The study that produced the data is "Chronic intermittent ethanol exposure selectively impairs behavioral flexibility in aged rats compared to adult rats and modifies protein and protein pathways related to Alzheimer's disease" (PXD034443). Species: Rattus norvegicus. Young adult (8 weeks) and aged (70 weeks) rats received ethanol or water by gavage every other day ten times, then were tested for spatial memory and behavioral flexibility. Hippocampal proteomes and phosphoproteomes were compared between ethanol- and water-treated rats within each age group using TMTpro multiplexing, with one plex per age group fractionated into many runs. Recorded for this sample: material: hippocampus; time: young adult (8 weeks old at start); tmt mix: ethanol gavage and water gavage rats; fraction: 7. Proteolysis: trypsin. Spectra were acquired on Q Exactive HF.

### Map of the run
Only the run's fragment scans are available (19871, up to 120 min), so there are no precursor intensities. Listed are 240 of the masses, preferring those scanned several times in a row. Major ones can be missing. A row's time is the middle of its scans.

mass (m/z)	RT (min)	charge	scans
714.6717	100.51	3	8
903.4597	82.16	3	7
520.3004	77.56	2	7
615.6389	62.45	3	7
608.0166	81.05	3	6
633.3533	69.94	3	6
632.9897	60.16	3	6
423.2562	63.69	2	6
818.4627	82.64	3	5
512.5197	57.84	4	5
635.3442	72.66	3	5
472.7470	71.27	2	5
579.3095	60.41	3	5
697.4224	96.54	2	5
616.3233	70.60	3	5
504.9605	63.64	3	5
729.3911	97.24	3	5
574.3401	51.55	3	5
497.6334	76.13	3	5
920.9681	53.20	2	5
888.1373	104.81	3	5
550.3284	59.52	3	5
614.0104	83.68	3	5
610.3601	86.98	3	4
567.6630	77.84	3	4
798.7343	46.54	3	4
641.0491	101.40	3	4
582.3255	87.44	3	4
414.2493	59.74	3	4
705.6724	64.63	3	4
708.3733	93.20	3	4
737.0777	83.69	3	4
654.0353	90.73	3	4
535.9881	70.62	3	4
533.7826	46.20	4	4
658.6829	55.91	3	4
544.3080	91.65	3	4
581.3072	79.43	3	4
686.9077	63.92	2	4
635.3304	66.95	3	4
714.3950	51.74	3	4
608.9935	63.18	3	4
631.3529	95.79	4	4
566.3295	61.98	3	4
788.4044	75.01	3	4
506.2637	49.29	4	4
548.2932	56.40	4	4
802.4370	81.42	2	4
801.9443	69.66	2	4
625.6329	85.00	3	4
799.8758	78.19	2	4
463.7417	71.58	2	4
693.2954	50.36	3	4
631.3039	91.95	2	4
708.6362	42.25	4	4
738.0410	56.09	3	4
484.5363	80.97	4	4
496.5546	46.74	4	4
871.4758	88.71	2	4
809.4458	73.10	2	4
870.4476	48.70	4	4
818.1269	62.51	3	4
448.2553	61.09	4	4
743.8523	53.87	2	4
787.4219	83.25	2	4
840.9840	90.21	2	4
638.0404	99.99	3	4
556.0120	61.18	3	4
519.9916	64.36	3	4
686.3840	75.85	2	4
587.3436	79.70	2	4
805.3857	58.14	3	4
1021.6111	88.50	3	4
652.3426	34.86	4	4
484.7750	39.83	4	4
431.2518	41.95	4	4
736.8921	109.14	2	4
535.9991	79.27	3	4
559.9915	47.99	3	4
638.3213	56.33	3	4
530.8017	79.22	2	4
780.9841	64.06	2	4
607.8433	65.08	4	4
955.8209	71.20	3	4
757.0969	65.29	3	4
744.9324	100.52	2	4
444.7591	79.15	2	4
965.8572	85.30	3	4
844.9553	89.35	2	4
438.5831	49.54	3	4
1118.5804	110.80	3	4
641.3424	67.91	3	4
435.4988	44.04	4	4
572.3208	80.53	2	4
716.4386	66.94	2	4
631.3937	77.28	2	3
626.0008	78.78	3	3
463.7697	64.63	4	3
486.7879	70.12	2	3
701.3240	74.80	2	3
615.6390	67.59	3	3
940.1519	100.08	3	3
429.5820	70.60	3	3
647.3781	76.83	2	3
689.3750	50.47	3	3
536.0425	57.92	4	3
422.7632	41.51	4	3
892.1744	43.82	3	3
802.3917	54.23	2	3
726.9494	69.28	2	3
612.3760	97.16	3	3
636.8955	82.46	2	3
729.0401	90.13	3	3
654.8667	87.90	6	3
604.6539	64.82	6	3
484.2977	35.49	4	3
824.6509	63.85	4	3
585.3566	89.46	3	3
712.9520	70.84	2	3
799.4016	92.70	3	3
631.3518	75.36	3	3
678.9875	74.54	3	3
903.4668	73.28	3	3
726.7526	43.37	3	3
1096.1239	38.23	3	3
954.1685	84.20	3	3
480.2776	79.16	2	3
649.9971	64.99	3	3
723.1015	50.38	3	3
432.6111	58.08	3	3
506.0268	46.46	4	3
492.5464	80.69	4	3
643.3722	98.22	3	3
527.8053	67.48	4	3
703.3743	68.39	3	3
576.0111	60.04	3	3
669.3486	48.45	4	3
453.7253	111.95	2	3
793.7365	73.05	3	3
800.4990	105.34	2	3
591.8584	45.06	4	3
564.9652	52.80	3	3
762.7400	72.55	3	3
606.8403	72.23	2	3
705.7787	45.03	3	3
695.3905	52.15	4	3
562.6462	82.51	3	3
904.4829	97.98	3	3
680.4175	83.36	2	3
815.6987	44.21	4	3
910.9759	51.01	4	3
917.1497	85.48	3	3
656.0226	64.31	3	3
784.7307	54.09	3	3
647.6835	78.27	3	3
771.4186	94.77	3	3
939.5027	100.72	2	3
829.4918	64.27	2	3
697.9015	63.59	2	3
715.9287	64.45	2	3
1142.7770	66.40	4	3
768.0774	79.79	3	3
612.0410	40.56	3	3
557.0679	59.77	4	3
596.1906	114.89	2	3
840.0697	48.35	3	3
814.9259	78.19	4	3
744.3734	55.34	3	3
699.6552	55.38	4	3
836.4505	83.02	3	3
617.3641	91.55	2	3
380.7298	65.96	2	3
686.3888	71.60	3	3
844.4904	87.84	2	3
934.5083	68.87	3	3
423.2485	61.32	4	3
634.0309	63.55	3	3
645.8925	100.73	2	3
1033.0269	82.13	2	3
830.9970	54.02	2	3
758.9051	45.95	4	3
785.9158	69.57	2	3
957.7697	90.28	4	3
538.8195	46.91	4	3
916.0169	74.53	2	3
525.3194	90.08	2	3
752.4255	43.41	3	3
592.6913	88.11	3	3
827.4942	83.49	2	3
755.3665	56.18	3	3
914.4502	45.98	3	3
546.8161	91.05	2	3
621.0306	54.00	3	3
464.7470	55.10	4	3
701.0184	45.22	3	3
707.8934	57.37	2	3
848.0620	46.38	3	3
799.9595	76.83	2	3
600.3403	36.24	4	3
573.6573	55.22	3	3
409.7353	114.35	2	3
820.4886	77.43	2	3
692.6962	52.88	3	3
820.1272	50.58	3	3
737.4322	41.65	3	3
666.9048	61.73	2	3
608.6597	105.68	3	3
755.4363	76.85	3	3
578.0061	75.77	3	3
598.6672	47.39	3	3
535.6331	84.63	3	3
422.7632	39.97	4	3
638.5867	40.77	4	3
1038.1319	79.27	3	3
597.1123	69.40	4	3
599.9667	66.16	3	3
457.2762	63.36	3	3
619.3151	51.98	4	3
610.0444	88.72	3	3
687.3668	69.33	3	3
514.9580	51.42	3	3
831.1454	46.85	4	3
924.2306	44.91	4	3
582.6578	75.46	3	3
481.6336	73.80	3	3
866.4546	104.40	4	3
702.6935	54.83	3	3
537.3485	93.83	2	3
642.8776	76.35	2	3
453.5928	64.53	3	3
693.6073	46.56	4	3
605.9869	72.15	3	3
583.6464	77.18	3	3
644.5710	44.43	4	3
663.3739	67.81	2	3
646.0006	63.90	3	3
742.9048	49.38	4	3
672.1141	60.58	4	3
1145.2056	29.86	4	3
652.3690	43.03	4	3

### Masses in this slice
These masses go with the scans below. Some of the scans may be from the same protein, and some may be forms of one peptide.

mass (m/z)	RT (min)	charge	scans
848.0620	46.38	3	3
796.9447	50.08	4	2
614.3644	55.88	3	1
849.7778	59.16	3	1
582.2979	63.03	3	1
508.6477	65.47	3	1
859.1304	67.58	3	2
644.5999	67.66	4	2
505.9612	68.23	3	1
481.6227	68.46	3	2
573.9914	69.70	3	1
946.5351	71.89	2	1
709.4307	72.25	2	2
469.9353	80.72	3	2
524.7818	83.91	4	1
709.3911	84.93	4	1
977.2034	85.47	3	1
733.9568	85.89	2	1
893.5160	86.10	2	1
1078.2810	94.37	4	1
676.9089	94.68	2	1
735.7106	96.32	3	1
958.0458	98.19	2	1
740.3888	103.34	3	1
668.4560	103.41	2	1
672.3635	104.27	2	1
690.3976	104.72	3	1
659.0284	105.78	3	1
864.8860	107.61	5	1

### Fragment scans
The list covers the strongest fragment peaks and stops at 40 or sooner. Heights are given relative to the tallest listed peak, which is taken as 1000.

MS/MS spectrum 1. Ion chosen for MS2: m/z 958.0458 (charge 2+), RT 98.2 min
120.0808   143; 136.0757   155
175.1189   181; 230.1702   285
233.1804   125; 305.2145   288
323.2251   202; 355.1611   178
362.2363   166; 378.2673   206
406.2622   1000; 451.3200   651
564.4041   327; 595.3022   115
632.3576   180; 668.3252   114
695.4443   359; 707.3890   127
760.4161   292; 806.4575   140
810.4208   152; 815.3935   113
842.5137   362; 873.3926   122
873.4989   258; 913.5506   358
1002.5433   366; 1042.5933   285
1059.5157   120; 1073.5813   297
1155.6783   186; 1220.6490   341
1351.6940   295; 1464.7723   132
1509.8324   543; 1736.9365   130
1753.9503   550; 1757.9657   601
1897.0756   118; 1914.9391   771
Annotation: y1 +K[TMTpro] = 451.3200, y2 +L = 564.4041, y3 +M = 695.4443, y4 +F = 842.5137, y5 +A = 913.5506, y6 +E = 1042.5933, y7 +L = 1155.6783, y10 +PEQ = 1509.8324, b1 +[TMTpro]-T = 406.2622, b3 +PE = 632.3576, b4 +Q = 760.4161, b5 +L = 873.4989, b6 +E = 1002.5433, b7 +A = 1073.5813, b8 +F = 1220.6490, b9 +M = 1351.6940, b10 +L = 1464.7723, a1 = 378.2673, internal-PEQ = 355.1611, internal-PEQLEA = 668.3252, immonium F = 120.0808, cleaved tag = 305.2145
Candidate peptides:
1) [TMTpro]-TPEQLEAFMLK[TMTpro] [very strong, 99%]
Protein: Proton-coupled zinc antiporter SLC30A9, mitochondrial (Slc30a9, A0A8I5ZUD8)

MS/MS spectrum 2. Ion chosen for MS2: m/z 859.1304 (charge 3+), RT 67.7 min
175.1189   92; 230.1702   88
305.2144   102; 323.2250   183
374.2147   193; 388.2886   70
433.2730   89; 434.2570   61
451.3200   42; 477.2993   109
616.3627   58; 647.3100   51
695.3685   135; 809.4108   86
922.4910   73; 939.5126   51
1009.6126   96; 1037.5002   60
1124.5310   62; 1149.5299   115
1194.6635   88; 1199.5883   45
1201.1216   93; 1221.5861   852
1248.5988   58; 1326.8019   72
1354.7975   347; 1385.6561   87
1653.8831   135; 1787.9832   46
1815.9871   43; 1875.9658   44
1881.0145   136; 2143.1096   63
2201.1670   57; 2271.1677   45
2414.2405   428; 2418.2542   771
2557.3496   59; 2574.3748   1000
Annotation: y1 +R = 175.1189, y3 +QA = 374.2147, y6 +TGD = 647.3100, y10 = 1037.5002, y11 +S = 1124.5310, y12 +P = 1221.5861, y13 +K[TMTpro] = 1653.8831, y15 +NL = 1881.0145, y17 +FD = 2143.1096, b1 +[TMTpro]-Q = 433.2730, b3 +FD = 695.3685, b4 +N = 809.4108, b5 +L = 922.4910, b6 +K[TMTpro] = 1354.7975, b11 = 1815.9871, a6 = 1326.8019, a11 = 1787.9832, cleaved tag = 305.2144
Candidate peptides:
1) [TMTpro]-QFDNLK[TMTpro]PSGGYITGDQAR [very strong, 99%]
Protein: Intersectin 2 (Itsn2, A0A8I6A8K6)

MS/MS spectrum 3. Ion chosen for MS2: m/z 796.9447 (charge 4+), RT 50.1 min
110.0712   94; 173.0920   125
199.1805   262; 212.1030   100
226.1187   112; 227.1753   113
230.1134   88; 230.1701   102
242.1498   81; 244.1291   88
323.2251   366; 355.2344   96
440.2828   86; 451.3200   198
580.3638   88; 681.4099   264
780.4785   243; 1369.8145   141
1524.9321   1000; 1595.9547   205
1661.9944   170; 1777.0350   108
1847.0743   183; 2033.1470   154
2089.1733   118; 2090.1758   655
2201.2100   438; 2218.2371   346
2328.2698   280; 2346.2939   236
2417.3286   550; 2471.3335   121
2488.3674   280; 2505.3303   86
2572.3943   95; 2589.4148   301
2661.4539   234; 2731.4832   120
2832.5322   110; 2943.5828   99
Annotation: y1 +K[TMTpro] = 451.3200, y2 +E = 580.3638, y3 +T = 681.4099, y4 +V = 780.4785, immonium H = 110.0712
Candidate peptides:
1) [TMTpro]-LLQTAATAAQQGGQANHPTAAVVTEK[TMTpro] [weak, 60%]
Protein: Signal transducer and activator of transcription 3 (Stat3, P52631), if the peptide is right

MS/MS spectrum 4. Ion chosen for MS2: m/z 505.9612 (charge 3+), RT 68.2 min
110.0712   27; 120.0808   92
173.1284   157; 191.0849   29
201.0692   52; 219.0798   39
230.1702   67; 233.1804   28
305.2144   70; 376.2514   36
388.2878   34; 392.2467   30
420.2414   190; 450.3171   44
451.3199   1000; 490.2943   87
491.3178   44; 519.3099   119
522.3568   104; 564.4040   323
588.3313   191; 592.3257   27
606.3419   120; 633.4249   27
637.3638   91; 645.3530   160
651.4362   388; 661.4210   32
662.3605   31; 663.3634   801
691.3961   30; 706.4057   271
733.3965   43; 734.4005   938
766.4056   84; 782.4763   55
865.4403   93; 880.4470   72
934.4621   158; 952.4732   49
Annotation: y1 +K[TMTpro] = 451.3199, y2 +L = 564.4040, y3 +S = 651.4362, y4 +M = 782.4763, b1 +[TMTpro]-D = 420.2414, b2 +V = 519.3099, b3 +S = 606.3419, b4 +G = 663.3634, b5 +A = 734.4005, b6 +M = 865.4403, b7 +S = 952.4732, y3-H2O = 633.4249, b3-H2O = 588.3313, b4-H2O = 645.3530, b7-H2O = 934.4621, a1 = 392.2467, a2 = 491.3178, a5 = 706.4057, internal-MS-CO = 191.0849, internal-MS-H2O = 201.0692, internal-MS = 219.0798, cleaved tag = 305.2144
Candidate peptides:
1) [TMTpro]-DVSGAMSLK[TMTpro] [very strong, 99%]
Protein: Gap junction protein (Gjc3, F1LPT0)

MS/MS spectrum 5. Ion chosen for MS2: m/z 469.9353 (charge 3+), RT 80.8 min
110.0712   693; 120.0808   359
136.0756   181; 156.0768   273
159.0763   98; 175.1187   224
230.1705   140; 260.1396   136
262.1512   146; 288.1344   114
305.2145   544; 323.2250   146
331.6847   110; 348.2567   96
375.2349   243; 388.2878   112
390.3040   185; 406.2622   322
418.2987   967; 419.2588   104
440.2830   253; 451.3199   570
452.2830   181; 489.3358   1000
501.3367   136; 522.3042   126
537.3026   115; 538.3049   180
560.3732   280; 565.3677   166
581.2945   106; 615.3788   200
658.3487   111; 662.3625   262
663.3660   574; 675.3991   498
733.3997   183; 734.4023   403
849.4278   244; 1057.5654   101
Annotation: y1 +R = 175.1187, y2 +S = 262.1512, y3 +L = 375.2349, y4 +F = 522.3042, y6 +GT[Dehydrated] = 662.3625, y6++ = 331.6847, y7 +A = 733.3997, b1 +[TMTpro]-L = 418.2987, b2 +A = 489.3358, b3 +A = 560.3732, b4 +D = 675.3991, a1 = 390.3040, internal-GT[Dehydrated]F = 288.1344, immonium F = 120.0808, cleaved tag = 305.2145
Candidate peptides:
1) [TMTpro]-LAADAGT[Dehydrated]FLSR [strong, 90%]
Protein: Endophilin-B1 (Sh3glb1, Q6AYE2)

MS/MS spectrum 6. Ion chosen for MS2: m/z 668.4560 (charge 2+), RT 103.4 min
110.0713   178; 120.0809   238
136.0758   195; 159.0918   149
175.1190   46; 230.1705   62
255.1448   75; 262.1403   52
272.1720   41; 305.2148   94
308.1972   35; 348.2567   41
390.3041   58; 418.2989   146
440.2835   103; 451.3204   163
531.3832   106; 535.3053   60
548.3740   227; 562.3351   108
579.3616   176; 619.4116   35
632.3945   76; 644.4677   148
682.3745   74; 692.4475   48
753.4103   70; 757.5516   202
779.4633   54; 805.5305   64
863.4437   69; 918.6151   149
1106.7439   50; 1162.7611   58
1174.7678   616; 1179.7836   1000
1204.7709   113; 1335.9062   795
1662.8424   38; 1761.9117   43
Annotation: y1 +R = 175.1190, y2 +P = 272.1720, y5 +PPL = 579.3616, y6 +L = 692.4475, y7 +L = 805.5305, y8 +L = 918.6151, b1 +[TMTpro]-I = 418.2989, b2 +L = 531.3832, b3 +L = 644.4677, b4 +L = 757.5516, y2-NH3 = 255.1448, y5-NH3 = 562.3351, a1 = 390.3041, precursor = 1335.9062, internal-LPP = 308.1972, cleaved tag = 305.2148
Candidate peptides:
1) [TMTpro]-ILLLPPLPR [very strong, 99%]
Protein: Formin 1 (Fmn1, D4A4Y9)

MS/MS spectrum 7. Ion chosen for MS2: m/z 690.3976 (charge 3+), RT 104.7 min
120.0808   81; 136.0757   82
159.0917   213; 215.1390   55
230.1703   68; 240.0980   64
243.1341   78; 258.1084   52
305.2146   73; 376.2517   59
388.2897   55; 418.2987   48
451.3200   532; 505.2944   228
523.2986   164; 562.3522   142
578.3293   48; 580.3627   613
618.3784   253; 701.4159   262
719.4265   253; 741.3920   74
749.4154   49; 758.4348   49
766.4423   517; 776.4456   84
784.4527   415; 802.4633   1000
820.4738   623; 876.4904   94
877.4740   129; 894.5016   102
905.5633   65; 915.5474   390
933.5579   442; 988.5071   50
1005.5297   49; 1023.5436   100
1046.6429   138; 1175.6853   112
Annotation: y1 +K[TMTpro] = 451.3200, y2 +E = 580.3627, y3 +W = 766.4423, y4 +Q = 894.5016, y5 +E = 1023.5436, b1 +[TMTpro]-A = 376.2517, b2 +E = 505.2944, b3 +L = 618.3784, b4 +T = 719.4265, b5 +T = 820.4738, b6 +L = 933.5579, b7 +L = 1046.6429, b8 +E = 1175.6853, y2-H2O = 562.3522, y3-NH3 = 749.4154, y4-H2O = 876.4904, y4-NH3 = 877.4740, y5-H2O = 1005.5297, b4-H2O = 701.4159, b5-H2O = 802.4633, b6-H2O = 915.5474, a6 = 905.5633, internal-LT = 215.1390, internal-EQ-H2O = 240.0980, internal-EL = 243.1341, internal-EQ = 258.1084, immonium W = 159.0917, cleaved tag = 305.2146
Candidate peptides:
1) [TMTpro]-AELTTLLEQWEK[TMTpro] [very strong, 99%]
Protein: DDB1 and CUL4 associated factor 1 (Dcaf1, A0ABK0LL35)

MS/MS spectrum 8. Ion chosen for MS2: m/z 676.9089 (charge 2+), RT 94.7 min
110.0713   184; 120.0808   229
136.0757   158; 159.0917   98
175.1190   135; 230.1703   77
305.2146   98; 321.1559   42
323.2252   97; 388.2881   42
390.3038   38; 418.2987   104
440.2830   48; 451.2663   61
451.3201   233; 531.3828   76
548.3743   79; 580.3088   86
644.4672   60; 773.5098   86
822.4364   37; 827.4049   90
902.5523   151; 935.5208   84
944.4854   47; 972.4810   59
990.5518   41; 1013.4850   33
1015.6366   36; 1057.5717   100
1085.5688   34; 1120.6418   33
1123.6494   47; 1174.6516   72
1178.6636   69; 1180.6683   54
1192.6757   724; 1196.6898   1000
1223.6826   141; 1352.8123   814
Annotation: y1 +R = 175.1190, y3 +IY = 451.2663, y4 +E = 580.3088, y6 +LE = 822.4364, y7 +L = 935.5208, b1 +[TMTpro]-L = 418.2987, b2 +L = 531.3828, b3 +L = 644.4672, b4 +E = 773.5098, b5 +E = 902.5523, b6 +I = 1015.6366, y2-NH3 = 321.1559, a1 = 390.3038, precursor = 1352.8123, immonium Y = 136.0757, cleaved tag = 305.2146
Candidate peptides:
1) [TMTpro]-LLLEEIYR [very strong, 99%]
Protein: RNA 3'-terminal phosphate cyclase-like protein (Rcl1, A6I0V4)

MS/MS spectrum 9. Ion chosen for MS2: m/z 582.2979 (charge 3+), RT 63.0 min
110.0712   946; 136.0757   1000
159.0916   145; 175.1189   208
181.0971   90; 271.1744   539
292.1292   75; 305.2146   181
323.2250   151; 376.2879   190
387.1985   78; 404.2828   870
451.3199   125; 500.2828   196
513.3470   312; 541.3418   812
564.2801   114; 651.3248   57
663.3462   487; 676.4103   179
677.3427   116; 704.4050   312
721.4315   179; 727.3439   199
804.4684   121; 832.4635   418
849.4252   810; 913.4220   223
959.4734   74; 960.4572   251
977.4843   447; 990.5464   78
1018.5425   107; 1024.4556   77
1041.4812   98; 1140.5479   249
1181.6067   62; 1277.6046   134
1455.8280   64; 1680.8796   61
Annotation: y1 +R = 175.1189, y4 +LM[Oxidation]E = 564.2801, y5 +Y = 727.3439, y6 +W = 913.4220, y7 +Q = 1041.4812, b1 +[TMTpro]-V = 404.2828, b2 +H = 541.3418, b2++ = 271.1744, b3 +Y = 704.4050, b4 +Q = 832.4635, b5 +W = 1018.5425, b6 +Y = 1181.6067, y3-CH4SO = 387.1985, y4-CH4SO = 500.2828, y5-CH4SO = 663.3462, y6-CH4SO = 849.4252, y7-CH4SO = 977.4843, y7-NH3 = 1024.4556, y8-CH4SO = 1140.5479, y9-CH4SO = 1277.6046, a1 = 376.2879, a2 = 513.3470, a3 = 676.4103, a4 = 804.4684, a5 = 990.5464, internal-YQ = 292.1292, immonium H = 110.0712, immonium Y = 136.0757, immonium W = 159.0916, cleaved tag = 305.2146
Candidate peptides:
1) [TMTpro]-VHYQWYLM[Oxidation]ER [very strong, 99%]
Protein: NADH dehydrogenase [ubiquinone] 1 alpha subcomplex subunit 1 (Ndufa1_predicted, A6JMH9)

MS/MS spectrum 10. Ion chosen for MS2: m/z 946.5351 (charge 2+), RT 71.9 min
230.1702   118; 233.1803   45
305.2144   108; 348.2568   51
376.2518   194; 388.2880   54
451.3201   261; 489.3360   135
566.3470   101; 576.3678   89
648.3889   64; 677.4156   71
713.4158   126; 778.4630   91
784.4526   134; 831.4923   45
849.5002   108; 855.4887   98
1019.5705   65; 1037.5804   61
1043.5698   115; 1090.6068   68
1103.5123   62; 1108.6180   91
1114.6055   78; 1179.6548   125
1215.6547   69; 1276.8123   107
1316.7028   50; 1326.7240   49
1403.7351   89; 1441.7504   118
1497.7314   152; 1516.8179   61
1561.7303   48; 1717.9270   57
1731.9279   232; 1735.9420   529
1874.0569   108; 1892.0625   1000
Annotation: y1 +K[TMTpro] = 451.3201, y2 +D = 566.3470, y3 +F = 713.4158, y4 +A = 784.4526, y5 +A = 855.4887, y7 +ST = 1043.5698, y8 +A = 1114.6055, y9 +T = 1215.6547, y10 +T = 1316.7028, y11 +S = 1403.7351, y12 +L = 1516.8179, b1 +[TMTpro]-A = 376.2518, b2 +L = 489.3360, b3 +S = 576.3678, b4 +T = 677.4156, b5 +T = 778.4630, b6 +A = 849.5002, b8 +ST = 1037.5804, b9 +A = 1108.6180, b10 +A = 1179.6548, b11 +F = 1326.7240, b12 +D = 1441.7504, b6-H2O = 831.4923, b8-H2O = 1019.5705, b9-H2O = 1090.6068, a1 = 348.2568, precursor = 1892.0625, cleaved tag = 305.2144
Candidate peptides:
1) [TMTpro]-ALSTTASTAAFDK[TMTpro] [very strong, 99%]
Protein: Selenocysteine-specific elongation factor (Eefsec, A0A8I6AN39)

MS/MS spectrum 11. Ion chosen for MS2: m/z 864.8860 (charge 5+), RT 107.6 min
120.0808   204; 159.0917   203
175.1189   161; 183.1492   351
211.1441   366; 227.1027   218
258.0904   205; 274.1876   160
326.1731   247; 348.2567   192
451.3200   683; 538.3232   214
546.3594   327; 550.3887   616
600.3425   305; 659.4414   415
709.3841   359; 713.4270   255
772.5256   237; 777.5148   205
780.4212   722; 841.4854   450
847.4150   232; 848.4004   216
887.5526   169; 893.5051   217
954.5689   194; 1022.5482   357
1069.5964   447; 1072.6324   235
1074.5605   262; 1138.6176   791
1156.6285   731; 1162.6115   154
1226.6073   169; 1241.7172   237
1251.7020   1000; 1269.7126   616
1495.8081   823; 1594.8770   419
Annotation: y1 +K[TMTpro] = 451.3200, y2 +V = 550.3887, y4 +NI = 777.5148, b3 +[TMTpro]-ASH = 600.3425, b4 +I = 713.4270, b5 +Q = 841.4854, b6 +L = 954.5689, b7 +D = 1069.5964, b8 +S = 1156.6285, b9 +L = 1269.7126, b11 +PE = 1495.8081, b12 +V = 1594.8770, b8-H2O = 1138.6176, b9-H2O = 1251.7020, a1 = 348.2567, a9 = 1241.7172, internal-LP-CO = 183.1492, internal-LP = 211.1441, internal-PE = 227.1027, internal-PC[Carbamidomethyl] = 258.0904, internal-PEV = 326.1731, internal-PLLVD = 538.3232
Candidate peptides:
1) [TMTpro]-ASHIQLDSLPEVPLLVDVPC[Carbamidomethyl]LSAQLDDSILNIVK[TMTpro] [strong, 90%]
Protein: Cytokine receptor-like factor 3 (rCG_33080, A6HHA1)

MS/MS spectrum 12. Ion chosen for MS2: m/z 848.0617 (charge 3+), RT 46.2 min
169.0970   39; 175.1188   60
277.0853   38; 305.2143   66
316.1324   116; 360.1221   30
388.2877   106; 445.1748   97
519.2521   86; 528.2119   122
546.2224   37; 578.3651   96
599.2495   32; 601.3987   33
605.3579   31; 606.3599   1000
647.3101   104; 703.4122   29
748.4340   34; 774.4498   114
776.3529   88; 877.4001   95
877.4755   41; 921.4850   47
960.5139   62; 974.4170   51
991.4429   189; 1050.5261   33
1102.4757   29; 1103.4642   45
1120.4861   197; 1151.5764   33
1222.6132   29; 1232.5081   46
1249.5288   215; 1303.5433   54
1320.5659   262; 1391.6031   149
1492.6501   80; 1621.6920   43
Annotation: y1 +R = 175.1188, y4 +SQE = 519.2521, y5 +Q = 647.3101, y6 +E = 776.3529, y7 +T = 877.4001, y8 +N = 991.4429, y9 +E = 1120.4861, y10 +E = 1249.5288, y11 +A = 1320.5659, y12 +A = 1391.6031, y13 +T = 1492.6501, y14 +E = 1621.6920, b2 +[Acetyl]-MK[TMTpro] = 606.3599, b3 +P = 703.4122, b4 +A = 774.4498, b5 +M[Oxidation] = 921.4850, b6 +E = 1050.5261, b7 +T = 1151.5764, b8 +A = 1222.6132, y8-NH3 = 974.4170, y9-H2O = 1102.4757, y9-NH3 = 1103.4642, y10-NH3 = 1232.5081, y11-NH3 = 1303.5433, a2 = 578.3651, internal-PA = 169.0970, internal-M[Oxidation]E = 277.0853, internal-PAM[Oxidation] = 316.1324, internal-PAM[Oxidation]E = 445.1748, internal-PAM[Oxidation]ET = 546.2224, internal-K[TMTpro]PA = 601.3987, internal-K[TMTpro]PAM[Oxidation] = 748.4340, cleaved tag = 305.2143
Candidate peptides:
1) [Acetyl]-MK[TMTpro]PAM[Oxidation]ETAAEENTEQSQER [very strong, 99%]
Protein: Glycoprotein m6b (Gpm6b, A0A0G2JZB8)

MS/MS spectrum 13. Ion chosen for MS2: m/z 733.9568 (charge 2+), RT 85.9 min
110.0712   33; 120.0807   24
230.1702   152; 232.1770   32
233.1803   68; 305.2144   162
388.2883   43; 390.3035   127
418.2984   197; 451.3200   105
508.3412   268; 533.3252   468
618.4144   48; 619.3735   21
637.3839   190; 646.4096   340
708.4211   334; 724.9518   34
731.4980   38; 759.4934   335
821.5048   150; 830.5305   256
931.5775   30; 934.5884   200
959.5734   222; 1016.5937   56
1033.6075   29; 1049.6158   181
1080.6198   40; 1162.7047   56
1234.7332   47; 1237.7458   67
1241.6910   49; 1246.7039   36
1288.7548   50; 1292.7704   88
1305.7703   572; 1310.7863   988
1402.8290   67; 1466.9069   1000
Annotation: y1 +K[TMTpro] = 451.3200, y2 +G = 508.3412, y3 +E = 637.3839, y4 +A = 708.4211, y5 +L = 821.5048, y6 +L = 934.5884, y7 +D = 1049.6158, b1 +[TMTpro]-I = 418.2984, b2 +D = 533.3252, b3 +L = 646.4096, b4 +L = 759.4934, b5 +A = 830.5305, b6 +E = 959.5734, b7 +G = 1016.5937, y3-H2O = 619.3735, a1 = 390.3035, a3 = 618.4144, a4 = 731.4980, a6 = 931.5775, precursor-H2O++ = 724.9518, precursor = 1466.9069, cleaved tag = 305.2144
Candidate peptides:
1) [TMTpro]-IDLLAEGK[TMTpro] [very strong, 99%]
Protein: Selenocysteine-specific elongation factor (Eefsec, A0A8I6AN39)

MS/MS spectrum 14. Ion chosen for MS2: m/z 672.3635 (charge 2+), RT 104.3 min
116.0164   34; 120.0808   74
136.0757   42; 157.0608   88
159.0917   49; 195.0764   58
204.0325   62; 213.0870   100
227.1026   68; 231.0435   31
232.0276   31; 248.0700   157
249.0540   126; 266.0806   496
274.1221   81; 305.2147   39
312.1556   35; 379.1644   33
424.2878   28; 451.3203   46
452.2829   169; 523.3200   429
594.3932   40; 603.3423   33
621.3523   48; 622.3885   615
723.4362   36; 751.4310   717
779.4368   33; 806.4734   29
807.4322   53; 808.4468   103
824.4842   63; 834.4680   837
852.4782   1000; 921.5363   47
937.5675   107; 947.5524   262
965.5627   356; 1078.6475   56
Annotation: y2 +C[Carbamidomethyl]S = 266.0806, y3 +I = 379.1644, b1 +[TMTpro]-F = 452.2829, b2 +A = 523.3200, b3 +V = 622.3885, b4 +E = 751.4310, b5 +T = 852.4782, b6 +L = 965.5627, b7 +I = 1078.6475, y2-H2O = 248.0700, b5-H2O = 834.4680, b6-H2O = 947.5524, a1 = 424.2878, a3 = 594.3932, a4 = 723.4362, a5 = 824.4842, a6 = 937.5675, internal-IC[Carbamidomethyl] = 274.1221, immonium F = 120.0808, cleaved tag = 305.2147
Candidate peptides:
1) [TMTpro]-FAVETLIC[Carbamidomethyl]S [very strong, 99%]
Protein: Integral membrane protein 2B (Itm2b, Q5XIE8)

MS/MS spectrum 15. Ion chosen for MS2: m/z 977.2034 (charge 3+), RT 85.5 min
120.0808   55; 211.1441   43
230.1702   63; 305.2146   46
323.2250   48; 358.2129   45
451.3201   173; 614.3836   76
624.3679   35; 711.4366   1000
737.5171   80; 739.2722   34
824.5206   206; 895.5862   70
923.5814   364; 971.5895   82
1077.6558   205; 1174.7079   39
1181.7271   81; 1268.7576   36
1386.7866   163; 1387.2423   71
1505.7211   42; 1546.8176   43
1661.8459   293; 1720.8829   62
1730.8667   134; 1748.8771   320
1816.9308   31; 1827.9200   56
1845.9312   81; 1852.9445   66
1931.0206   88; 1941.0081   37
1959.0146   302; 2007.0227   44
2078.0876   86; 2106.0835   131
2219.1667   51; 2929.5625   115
Annotation: y1 +K[TMTpro] = 451.3201, y2 +Y = 614.3836, y3 +P = 711.4366, y4 +L = 824.5206, y5 +F = 971.5895, y7 +PL = 1181.7271, y8 +S = 1268.7576, y13 = 1852.9445, y15 +PG = 2007.0227, b1 +[TMTpro]-K[TMTpro] = 737.5171, b3 +GE = 923.5814, b5 +PG = 1077.6558, b6 +P = 1174.7079, b8 +PD = 1386.7866, b9 +C[Carbamidomethyl] = 1546.8176, b10 +D = 1661.8459, b11 +S = 1748.8771, b12 +P = 1845.9312, b13 +L = 1959.0146, b14 +F = 2106.0835, b15 +L = 2219.1667, b11-H2O = 1730.8667, b12-H2O = 1827.9200, b13-H2O = 1941.0081, a3 = 895.5862, a11 = 1720.8829, a13 = 1931.0206, a14 = 2078.0876, internal-PL = 211.1441, internal-PLF = 358.2129, immonium F = 120.0808, cleaved tag = 305.2146
Candidate peptides:
1) [TMTpro]-K[TMTpro]GEPGPPDC[Carbamidomethyl]DSPLFLPYK[TMTpro] [very strong, 99%]
Protein: Ribosome-binding protein 1 (Rrbp1, F1M853)

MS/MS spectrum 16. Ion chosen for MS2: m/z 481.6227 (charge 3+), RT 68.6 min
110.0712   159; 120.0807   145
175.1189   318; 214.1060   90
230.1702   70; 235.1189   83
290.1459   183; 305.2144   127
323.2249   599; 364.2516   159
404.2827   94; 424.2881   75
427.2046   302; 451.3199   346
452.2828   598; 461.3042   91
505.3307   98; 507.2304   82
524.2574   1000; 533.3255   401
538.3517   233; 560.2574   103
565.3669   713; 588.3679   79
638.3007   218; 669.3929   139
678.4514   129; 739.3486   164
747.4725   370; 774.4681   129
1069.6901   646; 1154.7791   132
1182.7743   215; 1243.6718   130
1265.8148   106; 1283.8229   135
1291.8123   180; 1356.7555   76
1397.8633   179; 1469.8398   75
Annotation: y1 +K[TMTpro] = 451.3199, y2 +S = 538.3517, y3 +M = 669.3929, b1 +[TMTpro]-V = 404.2827, b2 +E = 533.3255, b4 +LQ = 774.4681, a2 = 505.3307, cleaved tag = 305.2144
Candidate peptides:
1) [TMTpro]-VELQMSK[TMTpro] [very strong, 98%]
Protein: Plexin domain containing 2 (Plxdc2, A0ABK0LUU7)

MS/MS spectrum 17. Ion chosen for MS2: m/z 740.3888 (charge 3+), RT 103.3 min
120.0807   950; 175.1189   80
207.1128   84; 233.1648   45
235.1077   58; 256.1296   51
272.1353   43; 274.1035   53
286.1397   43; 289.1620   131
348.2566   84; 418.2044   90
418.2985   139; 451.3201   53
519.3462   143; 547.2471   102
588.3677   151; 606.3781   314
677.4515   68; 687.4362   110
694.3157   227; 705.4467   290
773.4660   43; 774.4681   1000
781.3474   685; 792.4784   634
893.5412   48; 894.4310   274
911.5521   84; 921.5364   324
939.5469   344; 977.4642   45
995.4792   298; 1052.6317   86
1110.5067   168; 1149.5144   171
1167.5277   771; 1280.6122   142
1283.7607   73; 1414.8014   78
Annotation: y1 +R = 175.1189, y2 +N = 289.1620, y3 +E = 418.2044, y4 +E = 547.2471, y5 +F = 694.3157, y6 +S = 781.3474, y7 +L = 894.4310, y8 +T = 995.4792, y9 +D = 1110.5067, y10 +G = 1167.5277, y11 +L = 1280.6122, b1 +[TMTpro]-L = 418.2985, b2 +T = 519.3462, b3 +S = 606.3781, b4 +V = 705.4467, b5 +S = 792.4784, b6 +F = 939.5469, b7 +L = 1052.6317, y2-NH3 = 272.1353, y8-H2O = 977.4642, y10-H2O = 1149.5144, b3-H2O = 588.3677, b4-H2O = 687.4362, b5-H2O = 774.4681, b6-H2O = 921.5364, a4 = 677.4515, a6 = 911.5521, internal-SF-CO = 207.1128, internal-SF = 235.1077, internal-GDT = 274.1035, internal-LGD = 286.1397, immonium F = 120.0807
Candidate peptides:
1) [TMTpro]-LTSVSFLGDTLSFEENR [very strong, 99%]
Protein: Adhesion G-protein coupled receptor G1 (Adgrg1, Q8K3V3)

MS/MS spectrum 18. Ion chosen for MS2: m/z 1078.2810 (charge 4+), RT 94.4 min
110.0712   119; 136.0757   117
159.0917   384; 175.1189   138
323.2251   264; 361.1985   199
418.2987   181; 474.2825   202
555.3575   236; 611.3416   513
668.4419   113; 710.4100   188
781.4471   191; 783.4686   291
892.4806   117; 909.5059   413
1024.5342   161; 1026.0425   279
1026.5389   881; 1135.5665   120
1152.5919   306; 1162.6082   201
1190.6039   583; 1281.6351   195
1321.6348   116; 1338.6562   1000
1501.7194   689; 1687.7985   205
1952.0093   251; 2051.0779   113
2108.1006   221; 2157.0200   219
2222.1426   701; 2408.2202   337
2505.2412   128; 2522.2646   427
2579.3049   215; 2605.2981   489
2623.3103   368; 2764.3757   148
Annotation: none
Candidate peptides: none found

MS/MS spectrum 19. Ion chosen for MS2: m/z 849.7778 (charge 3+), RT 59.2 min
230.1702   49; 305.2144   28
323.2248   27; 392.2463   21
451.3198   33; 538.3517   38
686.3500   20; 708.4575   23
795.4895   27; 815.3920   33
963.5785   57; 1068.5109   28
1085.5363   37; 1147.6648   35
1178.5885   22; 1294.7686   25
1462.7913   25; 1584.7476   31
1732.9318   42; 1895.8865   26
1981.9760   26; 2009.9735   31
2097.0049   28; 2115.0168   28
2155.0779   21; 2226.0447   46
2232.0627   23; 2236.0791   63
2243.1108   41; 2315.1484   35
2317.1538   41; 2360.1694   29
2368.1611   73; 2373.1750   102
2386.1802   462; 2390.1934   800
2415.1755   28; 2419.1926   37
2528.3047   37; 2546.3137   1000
Annotation: y1 +K[TMTpro] = 451.3198, y2 +S = 538.3517, y4 +GL = 708.4575, y5 +S = 795.4895, y7 +PA = 963.5785, y9 +PS = 1147.6648, y12 +PMS = 1462.7913, y14 +NR = 1732.9318, b1 +[TMTpro]-S = 392.2463, b3 +MY = 686.3500, b4 +E = 815.3920, b6 +NR = 1085.5363, b11 = 1584.7476, b16 = 2009.9735, b17 +S = 2097.0049, b6-NH3 = 1068.5109, a16 = 1981.9760, cleaved tag = 305.2144
Candidate peptides:
1) [TMTpro]-SMYENRPMSPSPASGLSK[TMTpro] [strong, 90%]
Protein: Membrane associated guanylate kinase, WW and PDZ domain containing 1 (Magi1, M0R8T1)

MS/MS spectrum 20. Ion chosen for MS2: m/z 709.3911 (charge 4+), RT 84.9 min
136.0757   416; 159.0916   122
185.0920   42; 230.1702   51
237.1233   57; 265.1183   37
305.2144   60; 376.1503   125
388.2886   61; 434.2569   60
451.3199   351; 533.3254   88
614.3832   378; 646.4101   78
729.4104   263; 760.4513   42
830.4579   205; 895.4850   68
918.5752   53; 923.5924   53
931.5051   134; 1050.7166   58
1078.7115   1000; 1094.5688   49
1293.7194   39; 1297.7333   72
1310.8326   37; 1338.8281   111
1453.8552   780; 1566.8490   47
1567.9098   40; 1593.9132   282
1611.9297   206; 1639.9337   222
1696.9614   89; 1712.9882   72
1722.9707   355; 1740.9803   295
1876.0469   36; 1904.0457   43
Annotation: y1 +K[TMTpro] = 451.3199, y2 +Y = 614.3832, y3 +D = 729.4104, y4 +T = 830.4579, y5 +T = 931.5051, y6 +Y = 1094.5688, b1 +[TMTpro]-E = 434.2569, b2 +V = 533.3254, b3 +I = 646.4101, b4 +K[TMTpro] = 1078.7115, b6 +PY = 1338.8281, b7 +D = 1453.8552, b8 +W = 1639.9337, b9 +T = 1740.9803, b10 +Y = 1904.0457, b9-H2O = 1722.9707, a4 = 1050.7166, a6 = 1310.8326, a8 = 1611.9297, a9 = 1712.9882, a10 = 1876.0469, internal-TY-CO = 237.1233, internal-TY = 265.1183, internal-PYD = 376.1503, immonium Y = 136.0757, immonium W = 159.0916, cleaved tag = 305.2144
Candidate peptides:
1) [TMTpro]-EVIK[TMTpro]PYDWTYTTDYK[TMTpro] [very strong, 99%]
Protein: TIP41-like protein (Tiprl, A2VCX1)

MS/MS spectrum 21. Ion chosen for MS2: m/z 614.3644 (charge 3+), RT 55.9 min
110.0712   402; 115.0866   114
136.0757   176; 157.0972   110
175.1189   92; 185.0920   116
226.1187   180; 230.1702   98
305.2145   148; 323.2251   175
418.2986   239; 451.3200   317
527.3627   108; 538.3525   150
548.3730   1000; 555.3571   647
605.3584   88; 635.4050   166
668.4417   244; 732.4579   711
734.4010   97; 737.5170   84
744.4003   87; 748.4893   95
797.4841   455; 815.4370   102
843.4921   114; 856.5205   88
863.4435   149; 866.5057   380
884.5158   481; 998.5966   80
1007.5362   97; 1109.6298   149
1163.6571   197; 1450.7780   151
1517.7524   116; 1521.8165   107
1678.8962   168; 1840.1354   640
Annotation: y1 +K[TMTpro] = 451.3200, y2 +P = 548.3730, y3 +S = 635.4050, y4 +P = 732.4579, b1 +[TMTpro]-L = 418.2986, b2 +H = 555.3571, b3 +L = 668.4417, b4 +E = 797.4841, b5 +S = 884.5158, b7 +PQ = 1109.6298, y5-NH3 = 843.4921, b5-H2O = 866.5057, a2 = 527.3627, a5 = 856.5205, internal-SP-CO = 157.0972, internal-SP = 185.0920, internal-PQ = 226.1187, immonium H = 110.0712, cleaved tag = 305.2145
Candidate peptides:
1) [TMTpro]-LHLESPQPSPK[TMTpro] [very strong, 99%]
Protein: Cdc42 effector protein 2 (Cdc42ep2, Q5PQP4)

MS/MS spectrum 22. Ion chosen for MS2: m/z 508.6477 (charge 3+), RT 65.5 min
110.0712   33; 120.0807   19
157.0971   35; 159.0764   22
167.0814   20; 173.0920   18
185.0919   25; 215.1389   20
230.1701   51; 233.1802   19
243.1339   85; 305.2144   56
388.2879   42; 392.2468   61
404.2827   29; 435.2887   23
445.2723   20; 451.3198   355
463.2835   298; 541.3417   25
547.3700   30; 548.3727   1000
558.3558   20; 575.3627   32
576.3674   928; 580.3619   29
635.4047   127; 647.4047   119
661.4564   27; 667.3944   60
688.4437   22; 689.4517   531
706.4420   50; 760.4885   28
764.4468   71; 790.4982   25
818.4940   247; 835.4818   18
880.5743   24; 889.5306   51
Annotation: y1 +K[TMTpro] = 451.3198, y2 +P = 548.3727, y3 +S = 635.4047, y4 +A = 706.4420, y5 +E = 835.4818, b1 +[TMTpro]-S = 392.2468, b2 +A = 463.2835, b3 +I = 576.3674, b4 +L = 689.4517, b5 +E = 818.4940, b6 +A = 889.5306, b2-H2O = 445.2723, b3-H2O = 558.3558, a2 = 435.2887, a4 = 661.4564, a5 = 790.4982, internal-SP-CO = 157.0971, internal-AS = 159.0764, internal-SP-H2O = 167.0814, internal-SP = 185.0919, internal-LE-CO = 215.1389, internal-LE = 243.1339, cleaved tag = 305.2144
Candidate peptides:
1) [TMTpro]-SAILEASPK[TMTpro] [very strong, 99%]
Protein: Ribosome-binding protein 1 (Rrbp1, F1M853)

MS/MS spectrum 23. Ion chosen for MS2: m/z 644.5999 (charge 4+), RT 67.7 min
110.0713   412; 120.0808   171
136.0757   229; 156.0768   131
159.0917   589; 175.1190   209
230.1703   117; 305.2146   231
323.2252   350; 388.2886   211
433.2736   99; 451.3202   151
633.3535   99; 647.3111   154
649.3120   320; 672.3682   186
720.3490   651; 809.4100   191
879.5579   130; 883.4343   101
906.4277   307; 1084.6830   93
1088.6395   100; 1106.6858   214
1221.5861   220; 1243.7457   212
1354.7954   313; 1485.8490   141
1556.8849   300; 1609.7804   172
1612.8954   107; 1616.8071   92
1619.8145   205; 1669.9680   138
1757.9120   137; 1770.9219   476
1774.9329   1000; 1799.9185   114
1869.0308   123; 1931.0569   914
The same neutral mass as scan 2, in a different charge state and at about the same time. Shared peaks include that scan's b1, b4, b6, y1, y6 and y12.
Annotation: y1 +R = 175.1190, y6 = 647.3111, y12 = 1221.5861, b1 +[TMTpro]-Q = 433.2736, b4 +FDN = 809.4100, b6 +LK[TMTpro] = 1354.7954, y8-NH3 = 906.4277, immonium F = 120.0808, immonium Y = 136.0757, cleaved tag = 305.2146
Candidate peptides:
1) [TMTpro]-QFDNLK[TMTpro]PSGGYITGDQAR [strong, 90%]
Protein: Intersectin 2 (Itsn2, A0A8I6A8K6)

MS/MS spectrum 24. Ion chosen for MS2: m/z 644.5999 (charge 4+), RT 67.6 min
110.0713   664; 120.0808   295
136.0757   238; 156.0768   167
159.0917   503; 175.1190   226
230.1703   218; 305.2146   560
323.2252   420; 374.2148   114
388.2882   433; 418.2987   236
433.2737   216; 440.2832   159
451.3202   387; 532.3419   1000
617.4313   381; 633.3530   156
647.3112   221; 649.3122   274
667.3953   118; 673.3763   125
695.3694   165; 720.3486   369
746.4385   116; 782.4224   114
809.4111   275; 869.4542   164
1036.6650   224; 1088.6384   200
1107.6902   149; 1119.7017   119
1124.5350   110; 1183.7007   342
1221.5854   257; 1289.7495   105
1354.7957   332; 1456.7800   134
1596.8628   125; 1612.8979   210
The same precursor as scan 23 and at about the same time. Shared peaks include that scan's b1, b4, b6, y1, y6 and y12.
Annotation: y1 +R = 175.1190, y3 +QA = 374.2148, y6 +TGD = 647.3112, y11 = 1124.5350, y12 +P = 1221.5854, b1 +[TMTpro]-Q = 433.2737, b3 +FD = 695.3694, b4 +N = 809.4111, b6 +LK[TMTpro] = 1354.7957, immonium F = 120.0808, immonium Y = 136.0757, cleaved tag = 305.2146
Candidate peptides:
1) [TMTpro]-QFDNLK[TMTpro]PSGGYITGDQAR [strong, 90%]
Protein: Intersectin 2 (Itsn2, A0A8I6A8K6)

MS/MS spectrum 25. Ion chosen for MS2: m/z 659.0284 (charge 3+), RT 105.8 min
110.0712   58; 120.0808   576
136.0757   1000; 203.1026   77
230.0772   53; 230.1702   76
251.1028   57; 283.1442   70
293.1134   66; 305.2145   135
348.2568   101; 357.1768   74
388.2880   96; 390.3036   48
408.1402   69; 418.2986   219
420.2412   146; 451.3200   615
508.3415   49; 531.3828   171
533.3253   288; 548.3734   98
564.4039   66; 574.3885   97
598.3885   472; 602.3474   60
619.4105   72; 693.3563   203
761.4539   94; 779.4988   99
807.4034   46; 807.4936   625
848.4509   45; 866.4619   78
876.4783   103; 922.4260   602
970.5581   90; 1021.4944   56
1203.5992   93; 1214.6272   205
Annotation: y1 +K[TMTpro] = 451.3200, y2 +F = 598.3885, y3 +Y = 761.4539, y4 +D = 876.4783, b1 +[TMTpro]-L = 418.2986, b2 +I = 531.3828, b4 +EF = 807.4936, b5 +Y = 970.5581, b7 +ED = 1214.6272, a1 = 390.3036, a4 = 779.4988, internal-YE = 293.1134, internal-YED = 408.1402, immonium F = 120.0808, immonium Y = 136.0757, cleaved tag = 305.2145
Candidate peptides:
1) [TMTpro]-LIEFYEDYFK[TMTpro] [very strong, 99%]
Protein: Thyrotropin-releasing hormone-degrading ectoenzyme (Trhde, Q10836)

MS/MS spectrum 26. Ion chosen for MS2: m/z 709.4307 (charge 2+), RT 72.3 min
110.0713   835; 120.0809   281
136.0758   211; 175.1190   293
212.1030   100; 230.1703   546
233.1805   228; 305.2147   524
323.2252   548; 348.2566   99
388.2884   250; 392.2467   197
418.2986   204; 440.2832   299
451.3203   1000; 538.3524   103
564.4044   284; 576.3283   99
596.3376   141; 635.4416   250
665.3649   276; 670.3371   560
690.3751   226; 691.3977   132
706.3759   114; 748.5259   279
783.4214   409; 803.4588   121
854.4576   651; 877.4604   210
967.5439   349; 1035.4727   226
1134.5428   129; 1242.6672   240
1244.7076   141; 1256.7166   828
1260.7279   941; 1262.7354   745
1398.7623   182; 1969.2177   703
Annotation: none
Candidate peptides: none found

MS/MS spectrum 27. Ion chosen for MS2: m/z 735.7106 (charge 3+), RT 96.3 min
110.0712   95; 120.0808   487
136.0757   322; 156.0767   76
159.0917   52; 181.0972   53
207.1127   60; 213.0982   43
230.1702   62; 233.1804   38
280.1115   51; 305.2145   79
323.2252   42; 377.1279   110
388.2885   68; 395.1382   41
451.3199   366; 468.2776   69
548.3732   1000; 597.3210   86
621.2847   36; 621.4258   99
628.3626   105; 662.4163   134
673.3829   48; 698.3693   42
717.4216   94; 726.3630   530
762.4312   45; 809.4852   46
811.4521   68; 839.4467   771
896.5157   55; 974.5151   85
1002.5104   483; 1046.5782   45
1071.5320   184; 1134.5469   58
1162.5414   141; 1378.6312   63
Annotation: y1 +K[TMTpro] = 451.3199, y2 +P = 548.3732, y3 +N = 662.4163, y4 +F = 809.4852, y5 +S = 896.5157, b1 +[TMTpro]-Y = 468.2776, b2 +E = 597.3210, b3 +E = 726.3630, b4 +L = 839.4467, b5 +Y = 1002.5104, b6 +C[Carbamidomethyl] = 1162.5414, b8-H2O = 1378.6312, a3 = 698.3693, a4 = 811.4521, a5 = 974.5151, a6 = 1134.5469, internal-C[Carbamidomethyl]FS-H2O = 377.1279, internal-C[Carbamidomethyl]FS = 395.1382, immonium F = 120.0808, immonium Y = 136.0757, cleaved tag = 305.2145
Candidate peptides:
1) [TMTpro]-YEELYC[Carbamidomethyl]FSFNPK[TMTpro] [very strong, 99%]
Protein: Myotubularin related protein 7 (Mtmr7, A0A8I6GGY0)

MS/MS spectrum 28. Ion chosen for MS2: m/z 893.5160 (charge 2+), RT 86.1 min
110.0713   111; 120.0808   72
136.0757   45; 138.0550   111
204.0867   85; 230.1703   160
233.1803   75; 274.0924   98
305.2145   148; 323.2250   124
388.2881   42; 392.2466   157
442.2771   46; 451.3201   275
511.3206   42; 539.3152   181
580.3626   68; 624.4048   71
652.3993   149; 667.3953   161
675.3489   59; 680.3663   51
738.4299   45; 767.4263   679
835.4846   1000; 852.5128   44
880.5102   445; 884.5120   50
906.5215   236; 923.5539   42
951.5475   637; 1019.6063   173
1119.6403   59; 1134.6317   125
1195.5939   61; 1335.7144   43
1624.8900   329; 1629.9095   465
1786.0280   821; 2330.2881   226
Annotation: y1 +K[TMTpro] = 451.3201, y2 +E = 580.3626, y3 +S = 667.3953, y4 +A = 738.4299, y5 +P = 835.4846, y6 +A = 906.5215, y7 +L = 1019.6063, y8 +D = 1134.6317, b1 +[TMTpro]-S = 392.2466, b2 +F = 539.3152, b3 +I = 652.3993, b4 +D = 767.4263, b5 +L = 880.5102, b6 +A = 951.5475, b8 +PA = 1119.6403, b10 +SE = 1335.7144, a2 = 511.3206, a3 = 624.4048, a5 = 852.5128, a6 = 923.5539, precursor-H2O++ = 884.5120, precursor = 1786.0280, immonium F = 120.0808, cleaved tag = 305.2145
Candidate peptides:
1) [TMTpro]-SFIDLAPASEK[TMTpro] [very strong, 99%]
Protein: Germ cell-specific gene 1-like protein (Gsg1l, D3ZK93)

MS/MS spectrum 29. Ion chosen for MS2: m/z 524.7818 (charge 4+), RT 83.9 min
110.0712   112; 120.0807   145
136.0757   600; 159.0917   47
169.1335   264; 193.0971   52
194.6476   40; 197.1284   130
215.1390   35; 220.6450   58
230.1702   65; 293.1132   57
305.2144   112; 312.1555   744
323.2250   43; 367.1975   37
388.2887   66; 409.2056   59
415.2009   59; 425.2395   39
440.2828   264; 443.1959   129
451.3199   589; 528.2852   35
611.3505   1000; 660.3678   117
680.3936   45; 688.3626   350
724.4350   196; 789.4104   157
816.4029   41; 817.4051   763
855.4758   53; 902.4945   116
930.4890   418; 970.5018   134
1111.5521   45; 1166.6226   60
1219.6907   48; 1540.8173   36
Annotation: y1 +K[TMTpro] = 451.3199, y2 +C[Carbamidomethyl] = 611.3505, y3 +L = 724.4350, y4 +M = 855.4758, y5 +D = 970.5018, y7 +PV = 1166.6226, b3 +[TMTpro]-YGY = 688.3626, b4 +E = 817.4051, b5 +I = 930.4890, a1 = 440.2828, a3 = 660.3678, a4 = 789.4104, a5 = 902.4945, internal-PV-CO = 169.1335, internal-PV = 197.1284, internal-YE = 293.1132, internal-PVD = 312.1555, internal-IPVD = 425.2395, internal-PVDM = 443.1959, immonium Y = 136.0757, cleaved tag = 305.2144
Candidate peptides:
1) [TMTpro]-YGYEIPVDMLC[Carbamidomethyl]K[TMTpro] [very strong, 99%]
Protein: Proteasome subunit alpha type-6 (Psma6, P60901)

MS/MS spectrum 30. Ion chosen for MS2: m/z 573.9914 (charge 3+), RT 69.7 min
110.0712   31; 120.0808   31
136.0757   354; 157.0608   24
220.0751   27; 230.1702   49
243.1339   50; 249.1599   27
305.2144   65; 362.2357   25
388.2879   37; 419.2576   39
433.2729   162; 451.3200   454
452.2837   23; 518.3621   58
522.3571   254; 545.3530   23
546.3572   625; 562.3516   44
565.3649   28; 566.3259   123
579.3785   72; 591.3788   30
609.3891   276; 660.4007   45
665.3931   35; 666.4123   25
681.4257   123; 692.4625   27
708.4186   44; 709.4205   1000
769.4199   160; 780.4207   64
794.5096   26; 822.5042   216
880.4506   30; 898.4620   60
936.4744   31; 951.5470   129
Annotation: y1 +K[TMTpro] = 451.3200, y2 +A = 522.3571, y3 +S = 609.3891, y4 +C[Carbamidomethyl] = 769.4199, y5 +E = 898.4620, b1 +[TMTpro]-G = 362.2357, b2 +A = 433.2729, b3 +L = 546.3572, b4 +Y = 709.4205, b5 +L = 822.5042, b6 +E = 951.5470, y3-H2O = 591.3788, y5-H2O = 880.4506, a3 = 518.3621, a4 = 681.4257, a5 = 794.5096, internal-LE = 243.1339, immonium Y = 136.0757, cleaved tag = 305.2144
Candidate peptides:
1) [TMTpro]-GALYLEC[Carbamidomethyl]SAK[TMTpro] [very strong, 99%]
Protein: RCG21806 (Rhof, A6J167)

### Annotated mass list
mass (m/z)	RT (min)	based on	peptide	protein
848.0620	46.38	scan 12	[Acetyl]-MK[TMTpro]PAM[Oxidation]ETAAEENTEQSQER	Gpm6b
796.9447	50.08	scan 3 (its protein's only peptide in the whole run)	[TMTpro]-LLQTAATAAQQGGQANHPTAAVVTEK[TMTpro] (uncertain)	Stat3, if the peptide is right (rests on one peptide)
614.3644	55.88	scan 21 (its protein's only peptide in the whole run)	[TMTpro]-LHLESPQPSPK[TMTpro]	Cdc42ep2 (rests on one peptide)
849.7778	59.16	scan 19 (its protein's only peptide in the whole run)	[TMTpro]-SMYENRPMSPSPASGLSK[TMTpro]	Magi1 (rests on one peptide)
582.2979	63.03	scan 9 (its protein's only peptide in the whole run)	[TMTpro]-VHYQWYLM[Oxidation]ER	NADH dehydrogenase [ubiquinone] 1 alpha subcomplex subunit 1 (A6JMH9) (rests on one peptide)
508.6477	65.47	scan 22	[TMTpro]-SAILEASPK[TMTpro]	Rrbp1
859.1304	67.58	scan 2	[TMTpro]-QFDNLK[TMTpro]PSGGYITGDQAR	Itsn2
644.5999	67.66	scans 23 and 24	[TMTpro]-QFDNLK[TMTpro]PSGGYITGDQAR	Itsn2
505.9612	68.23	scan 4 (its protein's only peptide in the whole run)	[TMTpro]-DVSGAMSLK[TMTpro]	Gjc3 (rests on one peptide)
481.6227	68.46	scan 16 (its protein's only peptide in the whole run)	[TMTpro]-VELQMSK[TMTpro]	Plxdc2 (rests on one peptide)
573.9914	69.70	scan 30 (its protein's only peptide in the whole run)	[TMTpro]-GALYLEC[Carbamidomethyl]SAK[TMTpro]	Rhof (rests on one peptide)
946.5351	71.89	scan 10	[TMTpro]-ALSTTASTAAFDK[TMTpro]	Eefsec
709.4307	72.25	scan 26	unknown	-
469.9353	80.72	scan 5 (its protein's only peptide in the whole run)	[TMTpro]-LAADAGT[Dehydrated]FLSR	Sh3glb1 (rests on one peptide)
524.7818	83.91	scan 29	[TMTpro]-YGYEIPVDMLC[Carbamidomethyl]K[TMTpro]	Psma6
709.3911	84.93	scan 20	[TMTpro]-EVIK[TMTpro]PYDWTYTTDYK[TMTpro]	Tiprl
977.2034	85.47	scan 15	[TMTpro]-K[TMTpro]GEPGPPDC[Carbamidomethyl]DSPLFLPYK[TMTpro]	Rrbp1
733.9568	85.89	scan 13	[TMTpro]-IDLLAEGK[TMTpro]	Eefsec
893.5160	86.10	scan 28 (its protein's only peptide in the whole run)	[TMTpro]-SFIDLAPASEK[TMTpro]	Gsg1l (rests on one peptide)
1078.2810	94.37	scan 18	unknown	-
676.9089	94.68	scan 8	[TMTpro]-LLLEEIYR	Rcl1
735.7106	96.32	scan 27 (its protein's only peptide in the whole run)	[TMTpro]-YEELYC[Carbamidomethyl]FSFNPK[TMTpro]	Mtmr7 (rests on one peptide)
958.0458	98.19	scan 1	[TMTpro]-TPEQLEAFMLK[TMTpro]	Slc30a9
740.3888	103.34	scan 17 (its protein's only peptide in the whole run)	[TMTpro]-LTSVSFLGDTLSFEENR	Adgrg1 (rests on one peptide)
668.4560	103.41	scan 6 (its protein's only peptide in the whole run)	[TMTpro]-ILLLPPLPR	Fmn1 (rests on one peptide)
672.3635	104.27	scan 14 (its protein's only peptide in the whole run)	[TMTpro]-FAVETLIC[Carbamidomethyl]S	Itm2b (rests on one peptide)
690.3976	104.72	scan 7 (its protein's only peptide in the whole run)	[TMTpro]-AELTTLLEQWEK[TMTpro]	Dcaf1 (rests on one peptide)
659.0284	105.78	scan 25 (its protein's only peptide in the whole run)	[TMTpro]-LIEFYEDYFK[TMTpro]	Trhde (rests on one peptide)
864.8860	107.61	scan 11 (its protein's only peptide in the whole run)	[TMTpro]-ASHIQLDSLPEVPLLVDVPC[Carbamidomethyl]LSAQLDDSILNIVK[TMTpro]	Cytokine receptor-like factor 3 (A6HHA1) (rests on one peptide)

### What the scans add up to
- Scans 10 and 13: 2 peptides of Selenocysteine-specific elongation factor (Eefsec, A0A8I6AN39). These scans cover residues 26-38 and 134-141 of its 586 residues.
- Scans 15 and 22: 2 peptides of Ribosome-binding protein 1 (Rrbp1, F1M853). These scans cover residues 167-175 and 684-701 of its 1453 residues.